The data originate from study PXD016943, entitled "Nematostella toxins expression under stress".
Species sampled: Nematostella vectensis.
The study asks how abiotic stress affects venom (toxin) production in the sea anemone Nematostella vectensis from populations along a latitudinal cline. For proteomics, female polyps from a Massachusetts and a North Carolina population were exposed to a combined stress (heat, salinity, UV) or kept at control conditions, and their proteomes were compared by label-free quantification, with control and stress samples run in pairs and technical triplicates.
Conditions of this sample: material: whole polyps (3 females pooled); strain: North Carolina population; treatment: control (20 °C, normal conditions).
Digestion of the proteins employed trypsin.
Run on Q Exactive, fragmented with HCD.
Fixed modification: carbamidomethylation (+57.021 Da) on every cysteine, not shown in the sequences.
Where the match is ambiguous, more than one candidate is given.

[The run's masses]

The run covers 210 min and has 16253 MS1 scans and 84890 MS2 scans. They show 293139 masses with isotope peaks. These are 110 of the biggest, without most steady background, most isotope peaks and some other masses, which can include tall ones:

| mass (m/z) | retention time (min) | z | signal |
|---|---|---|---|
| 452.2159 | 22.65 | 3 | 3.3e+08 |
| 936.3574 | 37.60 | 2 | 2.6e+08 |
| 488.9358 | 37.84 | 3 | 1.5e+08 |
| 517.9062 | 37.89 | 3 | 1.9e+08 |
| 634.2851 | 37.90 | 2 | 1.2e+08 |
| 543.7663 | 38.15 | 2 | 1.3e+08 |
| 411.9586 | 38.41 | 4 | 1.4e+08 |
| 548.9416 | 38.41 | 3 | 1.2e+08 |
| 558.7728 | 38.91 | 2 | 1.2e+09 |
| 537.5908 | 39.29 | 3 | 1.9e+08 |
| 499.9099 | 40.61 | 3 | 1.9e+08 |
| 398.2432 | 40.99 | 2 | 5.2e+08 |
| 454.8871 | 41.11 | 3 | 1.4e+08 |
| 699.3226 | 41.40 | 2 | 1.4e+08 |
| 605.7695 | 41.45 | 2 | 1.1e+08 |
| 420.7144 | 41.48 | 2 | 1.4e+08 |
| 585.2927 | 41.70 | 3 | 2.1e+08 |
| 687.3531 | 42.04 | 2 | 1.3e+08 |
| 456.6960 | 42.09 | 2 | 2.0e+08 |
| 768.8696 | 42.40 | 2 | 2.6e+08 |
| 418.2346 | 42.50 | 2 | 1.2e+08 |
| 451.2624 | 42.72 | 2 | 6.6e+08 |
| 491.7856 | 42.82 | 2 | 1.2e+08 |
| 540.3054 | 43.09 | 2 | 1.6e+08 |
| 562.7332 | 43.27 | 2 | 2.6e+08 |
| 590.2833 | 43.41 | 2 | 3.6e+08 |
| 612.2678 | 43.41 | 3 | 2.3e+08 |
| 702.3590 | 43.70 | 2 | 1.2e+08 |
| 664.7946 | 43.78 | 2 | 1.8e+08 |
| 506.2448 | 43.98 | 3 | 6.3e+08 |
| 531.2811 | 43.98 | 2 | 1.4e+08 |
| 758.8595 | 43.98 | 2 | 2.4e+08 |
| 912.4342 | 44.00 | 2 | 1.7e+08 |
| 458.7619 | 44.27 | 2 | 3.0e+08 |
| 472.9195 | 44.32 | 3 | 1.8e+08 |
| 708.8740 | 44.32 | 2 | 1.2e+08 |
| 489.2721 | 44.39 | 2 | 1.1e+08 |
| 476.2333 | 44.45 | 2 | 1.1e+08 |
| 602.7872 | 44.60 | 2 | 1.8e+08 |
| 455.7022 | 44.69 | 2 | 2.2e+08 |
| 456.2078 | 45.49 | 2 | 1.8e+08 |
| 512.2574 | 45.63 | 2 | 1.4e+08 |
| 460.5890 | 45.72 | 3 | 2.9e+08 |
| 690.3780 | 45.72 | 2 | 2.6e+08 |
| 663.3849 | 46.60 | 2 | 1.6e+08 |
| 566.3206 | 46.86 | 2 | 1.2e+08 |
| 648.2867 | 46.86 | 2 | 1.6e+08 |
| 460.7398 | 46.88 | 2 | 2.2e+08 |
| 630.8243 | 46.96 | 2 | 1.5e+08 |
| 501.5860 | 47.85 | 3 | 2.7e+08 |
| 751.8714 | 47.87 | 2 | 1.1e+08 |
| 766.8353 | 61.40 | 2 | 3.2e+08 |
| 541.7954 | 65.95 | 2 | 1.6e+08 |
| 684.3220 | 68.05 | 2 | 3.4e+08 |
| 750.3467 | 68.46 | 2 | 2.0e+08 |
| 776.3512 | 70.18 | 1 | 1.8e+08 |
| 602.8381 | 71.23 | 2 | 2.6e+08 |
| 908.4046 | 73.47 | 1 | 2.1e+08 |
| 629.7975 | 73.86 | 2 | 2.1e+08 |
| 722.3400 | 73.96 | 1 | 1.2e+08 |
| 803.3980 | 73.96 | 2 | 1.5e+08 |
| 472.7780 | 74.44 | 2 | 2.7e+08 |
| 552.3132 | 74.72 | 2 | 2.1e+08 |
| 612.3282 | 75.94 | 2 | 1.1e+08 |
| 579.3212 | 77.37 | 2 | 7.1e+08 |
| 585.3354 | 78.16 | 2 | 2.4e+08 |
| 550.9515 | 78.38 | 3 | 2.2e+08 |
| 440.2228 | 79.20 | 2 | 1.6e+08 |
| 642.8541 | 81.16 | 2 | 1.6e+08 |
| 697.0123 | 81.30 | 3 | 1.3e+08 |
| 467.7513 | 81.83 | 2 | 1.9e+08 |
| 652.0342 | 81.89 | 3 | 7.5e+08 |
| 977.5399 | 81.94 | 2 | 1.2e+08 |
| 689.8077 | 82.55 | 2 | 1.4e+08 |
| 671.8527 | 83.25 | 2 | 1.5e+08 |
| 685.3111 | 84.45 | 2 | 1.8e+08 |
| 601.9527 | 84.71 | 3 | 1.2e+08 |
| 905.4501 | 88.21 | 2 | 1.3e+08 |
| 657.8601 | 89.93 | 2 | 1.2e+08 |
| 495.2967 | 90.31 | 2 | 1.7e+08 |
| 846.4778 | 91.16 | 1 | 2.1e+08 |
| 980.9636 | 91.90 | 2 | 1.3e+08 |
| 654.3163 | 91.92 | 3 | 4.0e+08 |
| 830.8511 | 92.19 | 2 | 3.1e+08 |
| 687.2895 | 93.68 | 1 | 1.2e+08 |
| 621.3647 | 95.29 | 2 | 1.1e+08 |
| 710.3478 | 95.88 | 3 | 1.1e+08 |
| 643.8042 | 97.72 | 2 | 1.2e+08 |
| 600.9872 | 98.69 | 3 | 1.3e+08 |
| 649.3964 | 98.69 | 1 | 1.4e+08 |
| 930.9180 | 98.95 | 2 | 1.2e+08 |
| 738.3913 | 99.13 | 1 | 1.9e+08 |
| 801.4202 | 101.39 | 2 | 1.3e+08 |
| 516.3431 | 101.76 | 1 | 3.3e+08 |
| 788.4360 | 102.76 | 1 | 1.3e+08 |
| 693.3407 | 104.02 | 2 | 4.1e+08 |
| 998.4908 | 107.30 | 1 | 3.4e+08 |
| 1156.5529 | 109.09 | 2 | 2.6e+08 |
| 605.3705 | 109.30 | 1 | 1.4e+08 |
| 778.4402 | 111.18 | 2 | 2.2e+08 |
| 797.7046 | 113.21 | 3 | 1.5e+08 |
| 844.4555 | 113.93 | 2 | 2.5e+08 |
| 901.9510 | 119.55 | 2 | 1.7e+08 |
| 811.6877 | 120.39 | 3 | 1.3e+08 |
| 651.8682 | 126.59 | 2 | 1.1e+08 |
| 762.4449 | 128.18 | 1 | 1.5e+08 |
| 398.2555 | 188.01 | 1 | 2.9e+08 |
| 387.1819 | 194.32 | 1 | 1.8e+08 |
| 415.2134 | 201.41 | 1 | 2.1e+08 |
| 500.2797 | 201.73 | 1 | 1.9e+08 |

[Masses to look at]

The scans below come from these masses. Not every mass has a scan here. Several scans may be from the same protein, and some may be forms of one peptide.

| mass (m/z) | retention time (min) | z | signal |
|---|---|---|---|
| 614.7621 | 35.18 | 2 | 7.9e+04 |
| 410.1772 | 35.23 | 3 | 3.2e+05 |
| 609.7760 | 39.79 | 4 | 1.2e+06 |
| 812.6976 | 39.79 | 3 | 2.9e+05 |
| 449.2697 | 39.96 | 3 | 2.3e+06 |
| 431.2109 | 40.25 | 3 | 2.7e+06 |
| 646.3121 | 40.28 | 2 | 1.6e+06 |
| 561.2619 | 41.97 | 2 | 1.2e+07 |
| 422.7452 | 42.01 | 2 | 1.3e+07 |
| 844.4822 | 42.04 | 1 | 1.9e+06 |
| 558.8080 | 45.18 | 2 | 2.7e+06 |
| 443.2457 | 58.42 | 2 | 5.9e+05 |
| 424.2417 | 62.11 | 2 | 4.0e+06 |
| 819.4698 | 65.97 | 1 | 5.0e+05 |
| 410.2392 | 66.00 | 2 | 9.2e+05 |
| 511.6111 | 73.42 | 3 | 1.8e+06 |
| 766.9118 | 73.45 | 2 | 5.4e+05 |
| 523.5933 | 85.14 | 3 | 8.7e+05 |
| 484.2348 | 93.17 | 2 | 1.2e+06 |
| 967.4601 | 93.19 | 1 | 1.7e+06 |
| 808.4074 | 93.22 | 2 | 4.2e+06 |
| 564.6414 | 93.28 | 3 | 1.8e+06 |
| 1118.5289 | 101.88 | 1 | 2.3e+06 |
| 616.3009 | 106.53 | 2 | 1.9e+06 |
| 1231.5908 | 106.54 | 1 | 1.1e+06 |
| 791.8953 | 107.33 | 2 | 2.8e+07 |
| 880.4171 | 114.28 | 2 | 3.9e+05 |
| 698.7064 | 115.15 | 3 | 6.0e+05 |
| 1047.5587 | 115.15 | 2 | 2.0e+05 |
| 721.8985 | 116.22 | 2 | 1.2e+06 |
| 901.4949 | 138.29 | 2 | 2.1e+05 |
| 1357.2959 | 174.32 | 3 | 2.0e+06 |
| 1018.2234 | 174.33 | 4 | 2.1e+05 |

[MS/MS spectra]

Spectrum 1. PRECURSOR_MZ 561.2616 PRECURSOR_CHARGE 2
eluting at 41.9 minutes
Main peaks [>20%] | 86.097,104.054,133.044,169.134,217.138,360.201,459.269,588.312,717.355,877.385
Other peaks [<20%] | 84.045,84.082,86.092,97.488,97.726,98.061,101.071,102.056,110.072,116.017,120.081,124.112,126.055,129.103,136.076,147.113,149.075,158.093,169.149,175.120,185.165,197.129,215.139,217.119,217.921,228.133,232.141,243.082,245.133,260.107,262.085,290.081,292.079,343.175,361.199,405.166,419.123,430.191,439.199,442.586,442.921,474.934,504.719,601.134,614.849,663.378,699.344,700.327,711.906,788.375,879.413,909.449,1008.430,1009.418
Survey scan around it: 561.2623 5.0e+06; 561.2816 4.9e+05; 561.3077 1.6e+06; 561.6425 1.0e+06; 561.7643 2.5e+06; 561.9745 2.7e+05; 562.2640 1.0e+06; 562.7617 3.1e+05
Fragment annotation:
175.120 → y1
232.141 → y2
360.201 → y3
459.269 → y4
588.312 → y5
717.355 → y6
877.385 → y7
439.199 → y7^2
1008.430 → y8
504.719 → y8^2
245.133 → b2
405.166 → b3
158.093 → y1-NH3
343.175 → y3-NH3
699.344 → y6-H2O
700.327 → y6-NH3
430.191 → y7-H2O^2
217.138 → a2
228.133 → internal-VQ
262.085 → internal-CE-CO
290.081 → internal-CE
292.079 → internal-MC
419.123 → internal-CEE
84.045 → imm(E-H2O)
86.097 → imm(L/I)
101.071 → imm(Q)
102.056 → imm(E)
104.054 → imm(M)
133.044 → imm(C(cam))
Proposed sequence: LMCEEVQGR - 99%

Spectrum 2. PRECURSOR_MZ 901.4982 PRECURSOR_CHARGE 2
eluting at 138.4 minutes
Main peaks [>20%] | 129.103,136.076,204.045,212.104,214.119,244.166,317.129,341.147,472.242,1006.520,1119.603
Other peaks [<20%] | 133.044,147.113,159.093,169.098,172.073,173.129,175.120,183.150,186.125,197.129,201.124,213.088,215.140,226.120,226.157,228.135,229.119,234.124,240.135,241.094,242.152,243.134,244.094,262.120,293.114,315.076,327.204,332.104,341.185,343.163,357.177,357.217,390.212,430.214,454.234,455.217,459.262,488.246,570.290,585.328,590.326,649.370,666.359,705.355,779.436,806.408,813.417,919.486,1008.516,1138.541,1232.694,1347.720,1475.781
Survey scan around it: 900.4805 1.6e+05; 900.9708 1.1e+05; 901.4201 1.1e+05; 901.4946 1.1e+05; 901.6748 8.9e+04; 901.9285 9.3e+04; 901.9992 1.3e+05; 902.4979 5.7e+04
Fragment annotation:
175.120 → y1
390.212 → y3
590.326 → y5
705.355 → y6
806.408 → y7
919.486 → y8
1006.520 → y9
1119.603 → y10
1232.694 → y11
1347.720 → y12
1475.781 → y13
214.119 → b2
327.204 → b3
570.290 → b5
779.436 → b7-NH3
186.125 → a2
357.177 → internal-LQD
Proposed sequence: VNLQDLISLTDTVTNR - 90%

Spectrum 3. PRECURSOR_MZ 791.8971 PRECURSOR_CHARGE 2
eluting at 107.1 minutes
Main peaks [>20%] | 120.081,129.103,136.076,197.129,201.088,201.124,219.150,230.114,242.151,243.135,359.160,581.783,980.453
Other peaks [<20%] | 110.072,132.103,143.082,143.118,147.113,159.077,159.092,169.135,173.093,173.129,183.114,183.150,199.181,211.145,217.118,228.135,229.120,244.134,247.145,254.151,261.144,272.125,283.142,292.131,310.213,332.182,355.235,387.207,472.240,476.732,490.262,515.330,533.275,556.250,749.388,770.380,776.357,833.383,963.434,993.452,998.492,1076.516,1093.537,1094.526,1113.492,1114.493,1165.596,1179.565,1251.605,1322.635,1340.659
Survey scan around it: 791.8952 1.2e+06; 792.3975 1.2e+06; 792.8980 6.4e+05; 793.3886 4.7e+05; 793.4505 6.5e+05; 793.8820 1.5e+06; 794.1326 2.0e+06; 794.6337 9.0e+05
Fragment annotation:
132.103 → y1
261.144 → y2
332.182 → y3
247.145 → b2
490.262 → b4
776.357 → b7
833.383 → b8
980.453 → b9
1093.537 → b10
1251.605 → b12
1322.635 → b13
243.135 → y2-H2O
472.240 → y5-H2O
963.434 → b9-NH3
1076.516 → b10-NH3
581.783 → b11-H2O^2
219.150 → a2
230.114 → internal-SAA
272.125 → internal-AAE
359.160 → internal-DKD
120.081 → imm(F)
Proposed sequence: VFDKDGNGFISAAEL - 99%

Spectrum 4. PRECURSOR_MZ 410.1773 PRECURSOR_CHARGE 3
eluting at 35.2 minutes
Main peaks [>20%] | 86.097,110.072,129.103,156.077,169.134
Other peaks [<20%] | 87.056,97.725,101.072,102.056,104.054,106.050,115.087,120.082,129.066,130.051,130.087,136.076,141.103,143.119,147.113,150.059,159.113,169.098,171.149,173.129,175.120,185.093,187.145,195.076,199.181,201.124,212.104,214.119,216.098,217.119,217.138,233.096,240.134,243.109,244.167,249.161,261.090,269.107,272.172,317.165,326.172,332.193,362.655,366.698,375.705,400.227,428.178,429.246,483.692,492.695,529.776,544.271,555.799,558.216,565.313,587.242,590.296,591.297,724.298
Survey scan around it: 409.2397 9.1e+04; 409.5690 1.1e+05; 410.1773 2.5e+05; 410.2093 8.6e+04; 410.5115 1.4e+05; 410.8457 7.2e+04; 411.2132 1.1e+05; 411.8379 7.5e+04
Fragment annotation:
156.077 → y1
243.109 → y2
587.242 → y6
724.298 → y7
362.655 → y7^2
428.178 → y8^2
492.695 → y9^2
558.216 → y10^2
483.692 → y9-H2O^2
217.138 → a2
233.096 → internal-ME-CO
261.090 → internal-ME
269.107 → internal-MH
86.097 → imm(L/I)
102.056 → imm(E)
104.054 → imm(M)
110.072 → imm(H)
Proposed sequence: LMEMHGEASSH - 99%

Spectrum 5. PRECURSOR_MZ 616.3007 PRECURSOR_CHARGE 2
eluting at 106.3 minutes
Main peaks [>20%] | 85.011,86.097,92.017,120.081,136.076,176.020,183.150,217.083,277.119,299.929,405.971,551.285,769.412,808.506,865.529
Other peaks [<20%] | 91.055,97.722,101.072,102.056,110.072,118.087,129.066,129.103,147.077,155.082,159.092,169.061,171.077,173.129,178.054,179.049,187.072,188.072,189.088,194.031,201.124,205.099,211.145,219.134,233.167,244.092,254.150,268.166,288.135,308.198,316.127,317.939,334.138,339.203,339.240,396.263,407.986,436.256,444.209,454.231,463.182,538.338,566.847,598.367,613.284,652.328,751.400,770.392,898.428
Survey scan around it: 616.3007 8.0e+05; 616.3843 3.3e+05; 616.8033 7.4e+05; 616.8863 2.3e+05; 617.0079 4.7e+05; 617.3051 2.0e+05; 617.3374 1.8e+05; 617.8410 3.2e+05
Fragment annotation:
118.087 → y1
219.134 → y2
769.412 → y7
187.072 → b2
334.138 → b3
463.182 → b4
898.428 → b8
201.124 → y2-H2O
444.209 → y4-H2O
751.400 → y7-H2O
169.061 → b2-H2O
316.127 → b3-H2O
102.056 → a1
308.198 → internal-PPI
339.203 → internal-PIQ
436.256 → internal-PPIQ
454.231 → internal-PIQD
551.285 → internal-PPIQD
652.328 → internal-PPIQDT
86.097 → imm(L/I)
101.072 → imm(Q)
120.081 → imm(F)
Proposed sequence: EGFEPPIQDTV - 99%

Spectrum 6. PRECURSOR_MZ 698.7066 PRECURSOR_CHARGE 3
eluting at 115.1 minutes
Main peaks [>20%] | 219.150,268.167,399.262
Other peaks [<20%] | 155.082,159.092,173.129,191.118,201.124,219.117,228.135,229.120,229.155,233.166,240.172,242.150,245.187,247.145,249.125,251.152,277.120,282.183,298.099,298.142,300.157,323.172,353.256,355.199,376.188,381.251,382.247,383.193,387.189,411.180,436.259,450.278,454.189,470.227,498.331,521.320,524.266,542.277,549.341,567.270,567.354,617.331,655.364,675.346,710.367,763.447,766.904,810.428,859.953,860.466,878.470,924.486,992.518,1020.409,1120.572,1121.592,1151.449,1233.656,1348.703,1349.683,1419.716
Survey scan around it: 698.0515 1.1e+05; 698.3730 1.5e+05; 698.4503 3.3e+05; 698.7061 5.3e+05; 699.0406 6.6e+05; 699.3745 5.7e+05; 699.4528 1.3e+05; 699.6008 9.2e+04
Fragment annotation:
450.278 → y3
521.320 → y4
763.447 → y6
878.470 → y7
992.518 → y8
1120.572 → y9
1233.656 → y10
617.331 → y10^2
1348.703 → y11
1419.716 → y12
710.367 → y12^2
766.904 → y13^2
810.428 → y14^2
859.953 → y15^2
924.486 → y16^2
247.145 → b2
376.188 → b3
860.466 → y7-H2O
219.150 → a2
300.157 → internal-LAD
387.189 → internal-SLAD
Proposed sequence: VFEVSLADLQNDEIAFRK - 99%

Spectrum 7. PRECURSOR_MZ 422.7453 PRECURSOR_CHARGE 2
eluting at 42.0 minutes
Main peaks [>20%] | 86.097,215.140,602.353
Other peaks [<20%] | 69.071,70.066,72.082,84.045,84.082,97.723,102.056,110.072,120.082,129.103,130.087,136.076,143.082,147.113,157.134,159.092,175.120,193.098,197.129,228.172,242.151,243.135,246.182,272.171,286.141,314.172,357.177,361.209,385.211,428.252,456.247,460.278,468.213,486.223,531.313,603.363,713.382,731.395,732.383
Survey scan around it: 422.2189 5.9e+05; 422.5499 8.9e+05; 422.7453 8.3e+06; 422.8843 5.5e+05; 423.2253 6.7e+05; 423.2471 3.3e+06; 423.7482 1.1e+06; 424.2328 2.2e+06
Fragment annotation:
147.113 → y1
246.182 → y2
361.209 → y3
460.278 → y4
531.313 → y5
602.353 → y6
731.395 → y7
243.135 → b2
314.172 → b3
385.211 → b4
129.103 → y1-H2O
130.087 → y1-NH3
228.172 → y2-H2O
713.382 → y7-H2O
215.140 → a2
143.082 → internal-AA
242.151 → internal-AAV
286.141 → internal-AVD
357.177 → internal-AAVD
72.082 → imm(V)
84.045 → imm(E-H2O)
84.082 → imm(K-NH3)
86.097 → imm(L/I)
102.056 → imm(E)
Proposed sequence: IEAAVDVK - 99%

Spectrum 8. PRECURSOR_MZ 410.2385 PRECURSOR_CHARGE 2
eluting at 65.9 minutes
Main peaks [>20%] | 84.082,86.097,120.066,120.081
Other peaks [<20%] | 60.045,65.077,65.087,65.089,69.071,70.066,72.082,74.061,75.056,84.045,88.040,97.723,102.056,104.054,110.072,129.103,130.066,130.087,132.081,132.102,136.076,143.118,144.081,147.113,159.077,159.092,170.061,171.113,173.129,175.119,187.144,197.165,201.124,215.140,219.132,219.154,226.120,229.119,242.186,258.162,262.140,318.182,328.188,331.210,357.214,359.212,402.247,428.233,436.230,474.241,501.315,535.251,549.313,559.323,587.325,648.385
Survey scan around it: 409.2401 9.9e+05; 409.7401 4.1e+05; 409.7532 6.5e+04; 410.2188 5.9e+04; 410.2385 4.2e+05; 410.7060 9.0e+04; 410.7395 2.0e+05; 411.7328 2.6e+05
Fragment annotation:
120.066 → y1
359.212 → b3
474.241 → b4
587.325 → b5
102.056 → y1-H2O
215.140 → y2-H2O
331.210 → a3
559.323 → a5
201.124 → internal-DI-CO
229.119 → internal-DI
328.188 → internal-VDI
72.082 → imm(V)
74.061 → imm(T)
84.082 → imm(K-NH3)
86.097 → imm(L/I)
88.040 → imm(D)
104.054 → imm(M)
Proposed sequence: KMVDIIT - 90%

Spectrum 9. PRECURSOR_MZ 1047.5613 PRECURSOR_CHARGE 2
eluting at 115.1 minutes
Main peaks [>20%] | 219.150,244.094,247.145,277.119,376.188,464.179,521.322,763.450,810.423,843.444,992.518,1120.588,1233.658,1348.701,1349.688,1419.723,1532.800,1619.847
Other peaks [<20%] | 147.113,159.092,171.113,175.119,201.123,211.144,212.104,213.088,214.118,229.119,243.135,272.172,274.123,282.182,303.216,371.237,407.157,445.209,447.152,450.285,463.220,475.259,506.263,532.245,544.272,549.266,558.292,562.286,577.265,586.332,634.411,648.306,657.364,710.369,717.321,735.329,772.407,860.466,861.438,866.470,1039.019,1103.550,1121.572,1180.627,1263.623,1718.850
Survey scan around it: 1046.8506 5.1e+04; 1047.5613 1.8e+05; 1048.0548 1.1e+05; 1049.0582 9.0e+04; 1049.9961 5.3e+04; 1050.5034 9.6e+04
Same neutral mass as scan 6, in a different charge state and at about the same time. Shared peaks include scan 6's y6, y8, y9, y10, y11, y12, y12^2 and y14^2.
Fragment annotation:
147.113 → y1
303.216 → y2
450.285 → y3
521.322 → y4
634.411 → y5
763.450 → y6
992.518 → y8
1120.588 → y9
1233.658 → y10
1348.701 → y11
1419.723 → y12
710.369 → y12^2
1532.800 → y13
1619.847 → y14
810.423 → y14^2
247.145 → b2
376.188 → b3
475.259 → b4
562.286 → b5
861.438 → b8
860.466 → y7-H2O
1103.550 → y9-NH3
544.272 → b5-H2O
657.364 → b6-H2O
219.150 → a2
201.123 → internal-SL
229.119 → internal-EV
243.135 → internal-EI
277.119 → internal-FE
463.220 → internal-FEVS
Proposed sequence: VFEVSLADLQNDEIAFRK - 90%

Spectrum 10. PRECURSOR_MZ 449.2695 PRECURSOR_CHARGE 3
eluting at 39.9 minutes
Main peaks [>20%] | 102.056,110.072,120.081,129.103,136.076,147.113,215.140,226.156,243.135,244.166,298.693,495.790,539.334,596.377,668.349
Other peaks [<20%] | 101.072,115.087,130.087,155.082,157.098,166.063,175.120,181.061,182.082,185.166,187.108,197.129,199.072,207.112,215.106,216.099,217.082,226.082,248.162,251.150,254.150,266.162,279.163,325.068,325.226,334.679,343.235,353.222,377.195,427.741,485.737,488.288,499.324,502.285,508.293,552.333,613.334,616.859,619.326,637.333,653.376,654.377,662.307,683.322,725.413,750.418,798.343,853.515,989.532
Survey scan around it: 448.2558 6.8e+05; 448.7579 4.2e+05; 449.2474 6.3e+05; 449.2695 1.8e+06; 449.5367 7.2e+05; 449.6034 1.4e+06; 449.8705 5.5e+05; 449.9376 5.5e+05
Fragment annotation:
244.166 → y2
343.235 → y3
853.515 → y8
495.790 → y9^2
616.859 → y11^2
502.285 → b9^2
226.156 → y2-H2O
325.226 → y3-H2O
102.056 → imm(E)
110.072 → imm(H)
Proposed sequence: ILEHLPVSNVKP - 55%

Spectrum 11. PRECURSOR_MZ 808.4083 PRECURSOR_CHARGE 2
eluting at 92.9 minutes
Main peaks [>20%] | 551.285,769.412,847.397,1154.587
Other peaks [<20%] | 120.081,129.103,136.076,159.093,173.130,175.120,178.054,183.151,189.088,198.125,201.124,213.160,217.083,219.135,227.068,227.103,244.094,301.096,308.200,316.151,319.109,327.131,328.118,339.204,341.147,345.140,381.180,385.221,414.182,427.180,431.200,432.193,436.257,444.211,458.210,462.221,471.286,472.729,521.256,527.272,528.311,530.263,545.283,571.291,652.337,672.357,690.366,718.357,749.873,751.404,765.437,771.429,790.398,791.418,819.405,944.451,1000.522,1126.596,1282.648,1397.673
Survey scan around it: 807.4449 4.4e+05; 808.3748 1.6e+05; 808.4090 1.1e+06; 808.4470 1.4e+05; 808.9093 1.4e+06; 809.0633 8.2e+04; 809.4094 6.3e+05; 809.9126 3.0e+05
Relative to scan 5, the neutral mass is about 384.22 Da heavier. Shared peaks include that scan's y2 and y7. Moved by the same mass: scan 5's b2 to 571.291 (b5 here), b3 to 718.357 (b6 here), b4 to 847.397 (b7 here), b8 to 1282.648 (b11 here).
Fragment annotation:
219.135 → y2
462.221 → y4
672.357 → y6
769.412 → y7
385.221 → b3
571.291 → b5
718.357 → b6
847.397 → b7
944.451 → b8
472.729 → b8^2
521.256 → b9^2
1154.587 → b10
1282.648 → b11
1397.673 → b12
316.151 → y3-H2O
444.211 → y4-H2O
751.404 → y7-H2O
201.124 → a2
819.405 → a7
1126.596 → a10
189.088 → internal-DT-CO
217.083 → internal-DT
227.103 → internal-EP
244.094 → internal-QD
308.200 → internal-PPI
327.131 → internal-QDT-H2O
339.204 → internal-PIQ
345.140 → internal-QDT
436.257 → internal-PPIQ
551.285 → internal-PPIQD
652.337 → internal-PPIQDT
120.081 → imm(F)
Proposed sequence: IDREGFEPPIQDTV - 99%

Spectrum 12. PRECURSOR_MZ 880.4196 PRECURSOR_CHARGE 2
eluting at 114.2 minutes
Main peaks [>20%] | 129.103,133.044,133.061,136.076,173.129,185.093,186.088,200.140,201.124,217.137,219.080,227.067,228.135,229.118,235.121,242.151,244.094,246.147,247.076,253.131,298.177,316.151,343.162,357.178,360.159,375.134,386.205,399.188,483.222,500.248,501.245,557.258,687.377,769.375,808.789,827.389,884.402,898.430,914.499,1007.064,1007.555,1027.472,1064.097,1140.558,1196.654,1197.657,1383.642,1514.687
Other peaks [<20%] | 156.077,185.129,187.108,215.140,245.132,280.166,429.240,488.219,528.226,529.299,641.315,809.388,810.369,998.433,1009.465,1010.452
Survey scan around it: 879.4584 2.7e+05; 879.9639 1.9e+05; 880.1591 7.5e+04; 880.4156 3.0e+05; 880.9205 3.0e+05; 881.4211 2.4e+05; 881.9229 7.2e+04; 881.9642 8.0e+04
Fragment annotation:
133.061 → y1
246.147 → y2
201.124 → b2
386.205 → b4
500.248 → b5
827.389 → b8
898.430 → b9
1027.472 → b10
1140.558 → b11
1383.642 → b13
1514.687 → b14
228.135 → y2-H2O
229.118 → y2-NH3
360.159 → y3-NH3
483.222 → b5-NH3
809.388 → b8-H2O
810.369 → b8-NH3
1009.465 → b10-H2O
1010.452 → b10-NH3
173.129 → a2
357.178 → internal-LQD
375.134 → internal-QDM
399.188 → internal-PTEA
488.219 → internal-LQDM
641.315 → internal-PTEAEL
Proposed sequence: SLGQNPTEAELQDMIN - 99%

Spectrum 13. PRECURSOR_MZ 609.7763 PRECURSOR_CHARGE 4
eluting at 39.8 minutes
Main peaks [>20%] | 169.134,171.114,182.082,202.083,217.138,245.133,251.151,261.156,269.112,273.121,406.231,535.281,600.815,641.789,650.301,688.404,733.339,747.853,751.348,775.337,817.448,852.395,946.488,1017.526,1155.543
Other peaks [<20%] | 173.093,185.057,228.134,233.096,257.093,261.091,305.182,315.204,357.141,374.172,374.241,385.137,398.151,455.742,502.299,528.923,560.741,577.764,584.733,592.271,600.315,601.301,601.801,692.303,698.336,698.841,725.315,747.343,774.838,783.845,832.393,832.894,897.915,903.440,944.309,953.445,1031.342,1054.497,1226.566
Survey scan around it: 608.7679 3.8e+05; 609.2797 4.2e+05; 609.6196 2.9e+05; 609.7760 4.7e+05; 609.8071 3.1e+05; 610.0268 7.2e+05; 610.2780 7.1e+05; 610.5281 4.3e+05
Fragment annotation:
305.182 → y3
406.231 → y4
535.281 → y5
650.301 → y6
751.348 → y7
852.395 → y8
953.445 → y9
1054.497 → y10
1155.543 → y11
1226.566 → y12
897.915 → y18^2
245.133 → b2
374.172 → b3
733.339 → y7-H2O
783.845 → b15-H2O^2
217.138 → a2
398.151 → internal-EMH
Proposed sequence: LMEMHGEASSHATTTTTDETGTK - 99%

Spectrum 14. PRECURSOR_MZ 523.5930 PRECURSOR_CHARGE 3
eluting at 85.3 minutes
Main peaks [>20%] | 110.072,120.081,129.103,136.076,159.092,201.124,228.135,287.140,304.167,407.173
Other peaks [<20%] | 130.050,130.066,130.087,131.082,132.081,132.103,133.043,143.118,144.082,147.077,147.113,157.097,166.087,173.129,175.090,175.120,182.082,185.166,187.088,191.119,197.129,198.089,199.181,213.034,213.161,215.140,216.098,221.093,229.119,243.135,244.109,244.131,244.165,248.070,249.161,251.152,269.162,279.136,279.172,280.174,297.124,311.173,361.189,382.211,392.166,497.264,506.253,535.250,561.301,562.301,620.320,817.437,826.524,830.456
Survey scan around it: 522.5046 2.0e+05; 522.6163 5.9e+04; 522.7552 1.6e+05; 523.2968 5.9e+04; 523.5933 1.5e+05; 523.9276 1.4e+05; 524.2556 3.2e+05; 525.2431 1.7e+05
Fragment annotation:
132.103 → y1
269.162 → y2
620.320 → y5
830.456 → y7
497.264 → y8^2
248.070 → b2
251.152 → y2-H2O
535.250 → b9-NH3^2
110.072 → imm(H)
133.043 → imm(C(cam))
136.076 → imm(Y)
Proposed sequence: SCQSIYPLHDVHI - 80%

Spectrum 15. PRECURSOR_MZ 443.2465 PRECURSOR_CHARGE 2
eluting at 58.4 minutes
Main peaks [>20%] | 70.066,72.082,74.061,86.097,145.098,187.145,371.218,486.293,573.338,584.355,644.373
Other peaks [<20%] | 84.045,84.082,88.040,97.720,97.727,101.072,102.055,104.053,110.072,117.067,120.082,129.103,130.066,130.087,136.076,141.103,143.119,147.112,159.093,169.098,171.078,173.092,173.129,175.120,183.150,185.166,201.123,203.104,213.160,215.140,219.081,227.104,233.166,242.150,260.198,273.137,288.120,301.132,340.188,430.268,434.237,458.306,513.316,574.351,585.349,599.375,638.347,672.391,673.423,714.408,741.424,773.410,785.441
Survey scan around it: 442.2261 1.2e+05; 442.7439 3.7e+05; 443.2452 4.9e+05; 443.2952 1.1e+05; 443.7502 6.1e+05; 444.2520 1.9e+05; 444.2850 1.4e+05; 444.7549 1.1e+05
Fragment annotation:
175.120 → y1
458.306 → y4
573.338 → y5
644.373 → y6
741.424 → y7
371.218 → y7^2
117.067 → a2
434.237 → p-H2O^2
70.066 → imm(P)
86.097 → imm(L/I)
88.040 → imm(D)
Proposed sequence: GSPADGLLR - 80%

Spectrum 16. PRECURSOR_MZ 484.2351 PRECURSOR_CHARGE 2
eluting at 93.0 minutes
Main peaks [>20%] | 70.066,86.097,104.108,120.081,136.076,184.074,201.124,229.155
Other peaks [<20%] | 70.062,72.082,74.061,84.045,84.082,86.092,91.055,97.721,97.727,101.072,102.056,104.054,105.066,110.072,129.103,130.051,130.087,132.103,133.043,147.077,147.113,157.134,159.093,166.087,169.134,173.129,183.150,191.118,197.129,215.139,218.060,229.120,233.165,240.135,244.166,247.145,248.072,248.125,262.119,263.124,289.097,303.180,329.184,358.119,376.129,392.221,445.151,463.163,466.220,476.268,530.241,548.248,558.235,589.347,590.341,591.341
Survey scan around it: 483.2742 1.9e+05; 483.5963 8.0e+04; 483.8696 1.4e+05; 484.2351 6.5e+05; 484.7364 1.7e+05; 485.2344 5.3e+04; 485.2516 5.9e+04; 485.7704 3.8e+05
Fragment annotation:
132.103 → y1
229.155 → y2
392.221 → y3
248.072 → b2
376.129 → b3
463.163 → b4
358.119 → b3-H2O
445.151 → b4-H2O
558.235 → b5-H2O
173.129 → internal-SI-CO
201.124 → internal-SI
289.097 → internal-CQ
329.184 → internal-QSI
70.066 → imm(P)
84.045 → imm(Q-NH3)
86.097 → imm(L/I)
101.072 → imm(Q)
133.043 → imm(C(cam))
136.076 → imm(Y)
Proposed sequence: SCQSIYPL - 98%

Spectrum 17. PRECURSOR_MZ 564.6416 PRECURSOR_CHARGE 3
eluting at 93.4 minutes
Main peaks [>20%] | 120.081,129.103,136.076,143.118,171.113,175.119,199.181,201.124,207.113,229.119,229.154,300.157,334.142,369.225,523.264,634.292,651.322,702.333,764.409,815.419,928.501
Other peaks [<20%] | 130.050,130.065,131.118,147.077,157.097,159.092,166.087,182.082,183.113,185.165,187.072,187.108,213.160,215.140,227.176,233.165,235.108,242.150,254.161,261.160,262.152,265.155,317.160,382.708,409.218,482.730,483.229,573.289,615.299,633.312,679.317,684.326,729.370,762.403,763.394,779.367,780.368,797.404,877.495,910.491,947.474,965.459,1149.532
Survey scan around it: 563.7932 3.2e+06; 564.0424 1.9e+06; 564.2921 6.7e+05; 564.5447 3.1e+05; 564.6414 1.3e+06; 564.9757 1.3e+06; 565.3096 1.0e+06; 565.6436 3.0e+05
Fragment annotation:
175.119 → y1
262.152 → y2
409.218 → y3
523.264 → y4
651.322 → y5
764.409 → y6
382.708 → y6^2
877.495 → y7
201.124 → b2
573.289 → b5
702.333 → b6
815.419 → b7
928.501 → b8
633.312 → y5-H2O
634.292 → y5-NH3
317.160 → y5-H2O^2
183.113 → b2-H2O
684.326 → b6-H2O
797.404 → b7-H2O
910.491 → b8-H2O
199.181 → internal-LL-CO
207.113 → internal-FS-CO
227.176 → internal-LL
235.108 → internal-FS
242.150 → internal-LQ
120.081 → imm(F)
Proposed sequence: LSKEDELLLQNFSR - 99%

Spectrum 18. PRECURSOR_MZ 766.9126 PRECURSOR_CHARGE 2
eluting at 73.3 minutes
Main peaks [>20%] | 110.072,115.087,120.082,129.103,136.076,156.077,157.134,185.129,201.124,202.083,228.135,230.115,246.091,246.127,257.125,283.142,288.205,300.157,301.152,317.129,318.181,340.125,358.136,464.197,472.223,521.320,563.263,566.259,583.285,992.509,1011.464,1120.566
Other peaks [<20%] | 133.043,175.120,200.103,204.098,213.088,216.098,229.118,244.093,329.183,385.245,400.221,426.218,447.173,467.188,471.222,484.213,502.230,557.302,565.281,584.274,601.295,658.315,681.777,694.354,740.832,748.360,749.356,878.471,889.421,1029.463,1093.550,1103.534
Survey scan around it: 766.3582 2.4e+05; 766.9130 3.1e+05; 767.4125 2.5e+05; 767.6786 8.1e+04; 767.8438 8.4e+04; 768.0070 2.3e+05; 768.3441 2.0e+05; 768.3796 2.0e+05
Relative to scan 6, this peptide measures about 561.29 Da lighter. The peaks in common include scan 6's y4, y7, y8 and y9.
Fragment annotation:
521.320 → y4
878.471 → y7
992.509 → y8
1120.566 → y9
185.129 → b2
300.157 → b3
129.103 → y1-H2O
1103.534 → y9-NH3
157.134 → a2
120.082 → imm(F)
Proposed sequence: LADLQNDEIAFRK - 99%

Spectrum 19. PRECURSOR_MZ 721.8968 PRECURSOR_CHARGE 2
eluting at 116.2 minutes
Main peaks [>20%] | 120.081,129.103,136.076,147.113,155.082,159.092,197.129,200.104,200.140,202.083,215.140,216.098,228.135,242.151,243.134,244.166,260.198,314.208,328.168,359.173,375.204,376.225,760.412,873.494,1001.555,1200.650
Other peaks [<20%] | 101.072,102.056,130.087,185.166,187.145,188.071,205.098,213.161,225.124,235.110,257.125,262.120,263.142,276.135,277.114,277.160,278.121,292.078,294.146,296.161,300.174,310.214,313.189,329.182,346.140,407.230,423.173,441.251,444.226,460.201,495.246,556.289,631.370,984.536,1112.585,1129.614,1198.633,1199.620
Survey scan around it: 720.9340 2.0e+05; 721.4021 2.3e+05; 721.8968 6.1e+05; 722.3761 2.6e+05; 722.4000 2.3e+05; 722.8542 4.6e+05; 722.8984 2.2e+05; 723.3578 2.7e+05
Fragment annotation:
147.113 → y1
260.198 → y2
631.370 → y5
760.412 → y6
873.494 → y7
1001.555 → y8
1129.614 → y9
1200.650 → y10
243.134 → b2
129.103 → y1-H2O
130.087 → y1-NH3
984.536 → y8-NH3
1112.585 → y9-NH3
225.124 → b2-H2O
296.161 → b3-H2O
102.056 → a1
215.140 → a2
313.189 → internal-LAQ
101.072 → imm(Q)
Proposed sequence: ELAQQIEEEILK - 99%

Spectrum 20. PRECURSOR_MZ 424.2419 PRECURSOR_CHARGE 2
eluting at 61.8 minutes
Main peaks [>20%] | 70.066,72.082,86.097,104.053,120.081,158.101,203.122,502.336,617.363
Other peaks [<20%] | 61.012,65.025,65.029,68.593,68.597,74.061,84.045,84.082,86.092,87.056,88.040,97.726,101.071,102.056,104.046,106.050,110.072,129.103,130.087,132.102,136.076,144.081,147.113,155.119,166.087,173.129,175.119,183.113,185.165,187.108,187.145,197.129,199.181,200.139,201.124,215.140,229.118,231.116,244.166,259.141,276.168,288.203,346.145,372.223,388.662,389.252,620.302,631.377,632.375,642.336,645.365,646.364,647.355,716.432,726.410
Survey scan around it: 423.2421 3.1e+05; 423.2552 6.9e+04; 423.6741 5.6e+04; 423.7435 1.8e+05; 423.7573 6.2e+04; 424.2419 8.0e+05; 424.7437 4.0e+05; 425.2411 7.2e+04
Fragment annotation:
175.119 → y1
276.168 → y2
389.252 → y3
502.336 → y4
617.363 → y5
716.432 → y6
231.116 → b2
346.145 → b3
259.141 → y2-NH3
372.223 → y3-NH3
203.122 → a2
187.145 → internal-IT-CO
197.129 → internal-IT-H2O
201.124 → internal-DI-CO
215.140 → internal-IT
229.118 → internal-DI
72.082 → imm(V)
74.061 → imm(T)
86.097 → imm(L/I)
88.040 → imm(D)
104.053 → imm(M)
Proposed sequence: MVDIITR - 99%

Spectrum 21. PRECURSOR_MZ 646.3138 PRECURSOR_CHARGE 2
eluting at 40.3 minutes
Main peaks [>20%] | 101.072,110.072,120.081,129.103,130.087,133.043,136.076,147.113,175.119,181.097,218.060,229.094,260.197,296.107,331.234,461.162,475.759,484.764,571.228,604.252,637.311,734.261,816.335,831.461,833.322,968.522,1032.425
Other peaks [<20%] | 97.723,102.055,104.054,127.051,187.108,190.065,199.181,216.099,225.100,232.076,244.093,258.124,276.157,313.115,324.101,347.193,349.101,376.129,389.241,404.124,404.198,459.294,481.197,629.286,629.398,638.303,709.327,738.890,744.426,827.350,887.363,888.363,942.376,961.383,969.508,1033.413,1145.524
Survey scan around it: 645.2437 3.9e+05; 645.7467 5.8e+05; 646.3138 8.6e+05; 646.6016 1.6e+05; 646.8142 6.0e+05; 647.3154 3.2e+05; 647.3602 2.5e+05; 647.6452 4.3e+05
Fragment annotation:
147.113 → y1
260.197 → y2
331.234 → y3
459.294 → y4
629.398 → y6
744.426 → y7
831.461 → y8
968.522 → y9
484.764 → y9^2
324.101 → b2
461.162 → b3
734.261 → b6
833.322 → b7
961.383 → b8
481.197 → b8^2
1032.425 → b9
129.103 → y1-H2O
130.087 → y1-NH3
475.759 → y9-H2O^2
133.043 → a1
296.107 → a2
637.311 → p-H2O^2
225.100 → internal-HS
101.072 → imm(Q)
110.072 → imm(H)
136.076 → imm(Y)
Proposed sequence: CYHSDAVQALK - 99%

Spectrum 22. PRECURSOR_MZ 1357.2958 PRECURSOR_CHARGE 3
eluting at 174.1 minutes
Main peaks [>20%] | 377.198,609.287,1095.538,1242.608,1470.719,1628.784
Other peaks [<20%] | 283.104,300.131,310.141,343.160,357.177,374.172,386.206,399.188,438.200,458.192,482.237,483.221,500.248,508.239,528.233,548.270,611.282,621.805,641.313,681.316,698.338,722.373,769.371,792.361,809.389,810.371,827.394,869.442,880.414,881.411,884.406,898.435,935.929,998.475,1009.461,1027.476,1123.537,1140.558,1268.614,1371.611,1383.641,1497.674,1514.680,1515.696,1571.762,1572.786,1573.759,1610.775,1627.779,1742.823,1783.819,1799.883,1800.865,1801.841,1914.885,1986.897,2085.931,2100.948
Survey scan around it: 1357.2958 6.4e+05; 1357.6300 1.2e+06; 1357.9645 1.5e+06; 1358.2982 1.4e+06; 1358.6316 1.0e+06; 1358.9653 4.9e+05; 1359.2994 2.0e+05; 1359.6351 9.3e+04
Compared with scan 12, the neutral mass is about 2310.04 Da heavier. Recurring here: scan 12's b4, b5, b8, b9, b10, b11, b13 and b14.
Fragment annotation:
377.198 → y3
508.239 → y4
609.287 → y5
722.373 → y6
869.442 → y7
998.475 → y8
1095.538 → y9
548.270 → y9^2
1242.608 → y10
621.805 → y10^2
1470.719 → y12
1571.762 → y13
1628.784 → y14
1742.823 → y15
1914.885 → y17
2100.948 → y19
386.206 → b4
500.248 → b5
827.394 → b8
898.435 → b9
1027.476 → b10
1140.558 → b11
1268.614 → b12
1383.641 → b13
1514.680 → b14
1627.779 → b15
1610.775 → y14-H2O
482.237 → b5-H2O
483.221 → b5-NH3
681.316 → b7-NH3
809.389 → b8-H2O
810.371 → b8-NH3
880.414 → b9-H2O
881.411 → b9-NH3
1009.461 → b10-H2O
1123.537 → b11-NH3
1497.674 → b14-NH3
300.131 → internal-GQN
343.160 → internal-NEV
357.177 → internal-LQD
374.172 → internal-FPE
399.188 → internal-PTEA
458.192 → internal-NEVD
528.233 → internal-PTEAE
641.313 → internal-PTEAEL
1515.696 → b14+i
Proposed sequence: SLGQNPTEAELQDMINEVDADGNGTIDFPEFLTMMAR - 99%

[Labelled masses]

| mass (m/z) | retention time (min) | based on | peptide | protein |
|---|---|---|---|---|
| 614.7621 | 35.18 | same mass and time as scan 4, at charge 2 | LMEMHGEASSH | v1g242621 |
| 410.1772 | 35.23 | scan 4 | LMEMHGEASSH | v1g242621 |
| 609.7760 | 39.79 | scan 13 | LMEMHGEASSHATTTTTDETGTK | v1g242621 |
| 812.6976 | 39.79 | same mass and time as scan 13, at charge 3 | LMEMHGEASSHATTTTTDETGTK | v1g242621 |
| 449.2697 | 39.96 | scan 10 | ILEHLPVSNVKP (uncertain) | Probable ATP-dependent RNA helicase DDX23 (A7RYA5), if the peptide is right |
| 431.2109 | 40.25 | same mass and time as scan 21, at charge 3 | CYHSDAVQALK | PDZ domain-containing protein (A7S3A0) |
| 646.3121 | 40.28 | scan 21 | CYHSDAVQALK | PDZ domain-containing protein (A7S3A0) |
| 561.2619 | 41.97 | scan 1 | LMCEEVQGR | v1g242621 |
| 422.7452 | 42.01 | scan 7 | IEAAVDVK | v1g242621 |
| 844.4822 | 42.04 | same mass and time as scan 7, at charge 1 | IEAAVDVK | v1g242621 |
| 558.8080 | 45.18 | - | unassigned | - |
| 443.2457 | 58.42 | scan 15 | GSPADGLLR (uncertain) | PDZ domain-containing protein (A7S3A0), if the peptide is right |
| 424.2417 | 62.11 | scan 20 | MVDIITR | v1g242621 |
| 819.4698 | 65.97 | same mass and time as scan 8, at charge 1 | KMVDIIT | v1g242621 |
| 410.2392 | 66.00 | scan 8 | KMVDIIT | v1g242621 |
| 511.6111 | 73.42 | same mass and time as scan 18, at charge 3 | LADLQNDEIAFRK | v1g242621 |
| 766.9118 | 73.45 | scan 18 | LADLQNDEIAFRK | v1g242621 |
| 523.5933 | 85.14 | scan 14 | SCQSIYPLHDVHI (uncertain) | v1g242621, if the peptide is right |
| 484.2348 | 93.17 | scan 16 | SCQSIYPL | v1g242621 |
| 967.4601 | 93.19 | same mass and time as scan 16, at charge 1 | SCQSIYPL | v1g242621 |
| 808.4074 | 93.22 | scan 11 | IDREGFEPPIQDTV | v1g242621 |
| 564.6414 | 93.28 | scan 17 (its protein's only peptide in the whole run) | LSKEDELLLQNFSR | Translocon-associated protein subunit gamma (A7S9J2) (rests on one peptide) |
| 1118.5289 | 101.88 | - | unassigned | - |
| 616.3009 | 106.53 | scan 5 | EGFEPPIQDTV | v1g242621 |
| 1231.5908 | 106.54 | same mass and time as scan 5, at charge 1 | EGFEPPIQDTV | v1g242621 |
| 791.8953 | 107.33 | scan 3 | VFDKDGNGFISAAEL | EF-hand domain-containing protein (A7RPI8) |
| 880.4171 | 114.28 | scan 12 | SLGQNPTEAELQDMIN | EF-hand domain-containing protein (A7RPI8) |
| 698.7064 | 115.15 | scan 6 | VFEVSLADLQNDEIAFRK | v1g242621 |
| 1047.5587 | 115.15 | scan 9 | VFEVSLADLQNDEIAFRK | v1g242621 |
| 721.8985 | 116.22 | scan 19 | ELAQQIEEEILK | Probable ATP-dependent RNA helicase DDX23 (A7RYA5) |
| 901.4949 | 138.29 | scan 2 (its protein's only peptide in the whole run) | VNLQDLISLTDTVTNR | Uncharacterized protein (A7RT68) (rests on one peptide) |
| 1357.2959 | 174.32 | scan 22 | SLGQNPTEAELQDMINEVDADGNGTIDFPEFLTMMAR | EF-hand domain-containing protein (A7RPI8) |
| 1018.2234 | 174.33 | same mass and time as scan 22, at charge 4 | SLGQNPTEAELQDMINEVDADGNGTIDFPEFLTMMAR | EF-hand domain-containing protein (A7RPI8) |

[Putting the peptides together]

- Scans 1, 4, 5, 6, 7, 8, 9, 11, 13, 16, 18 and 20: 11 peptides of Small ribosomal subunit protein eS1 (v1g242621, A7S3J7). These scans cover residues 65-82, 85-93, 120-127, 166-173, 199-206 and 227-263 of its 263 residues. Scan 14 may belong here too.
- Scans 3, 12 and 22: 3 peptides of EF-hand domain-containing protein (NEMVEDRAFT_v1g239788, A7RPI8). These scans cover residues 39-75 and 92-106 of its 149 residues.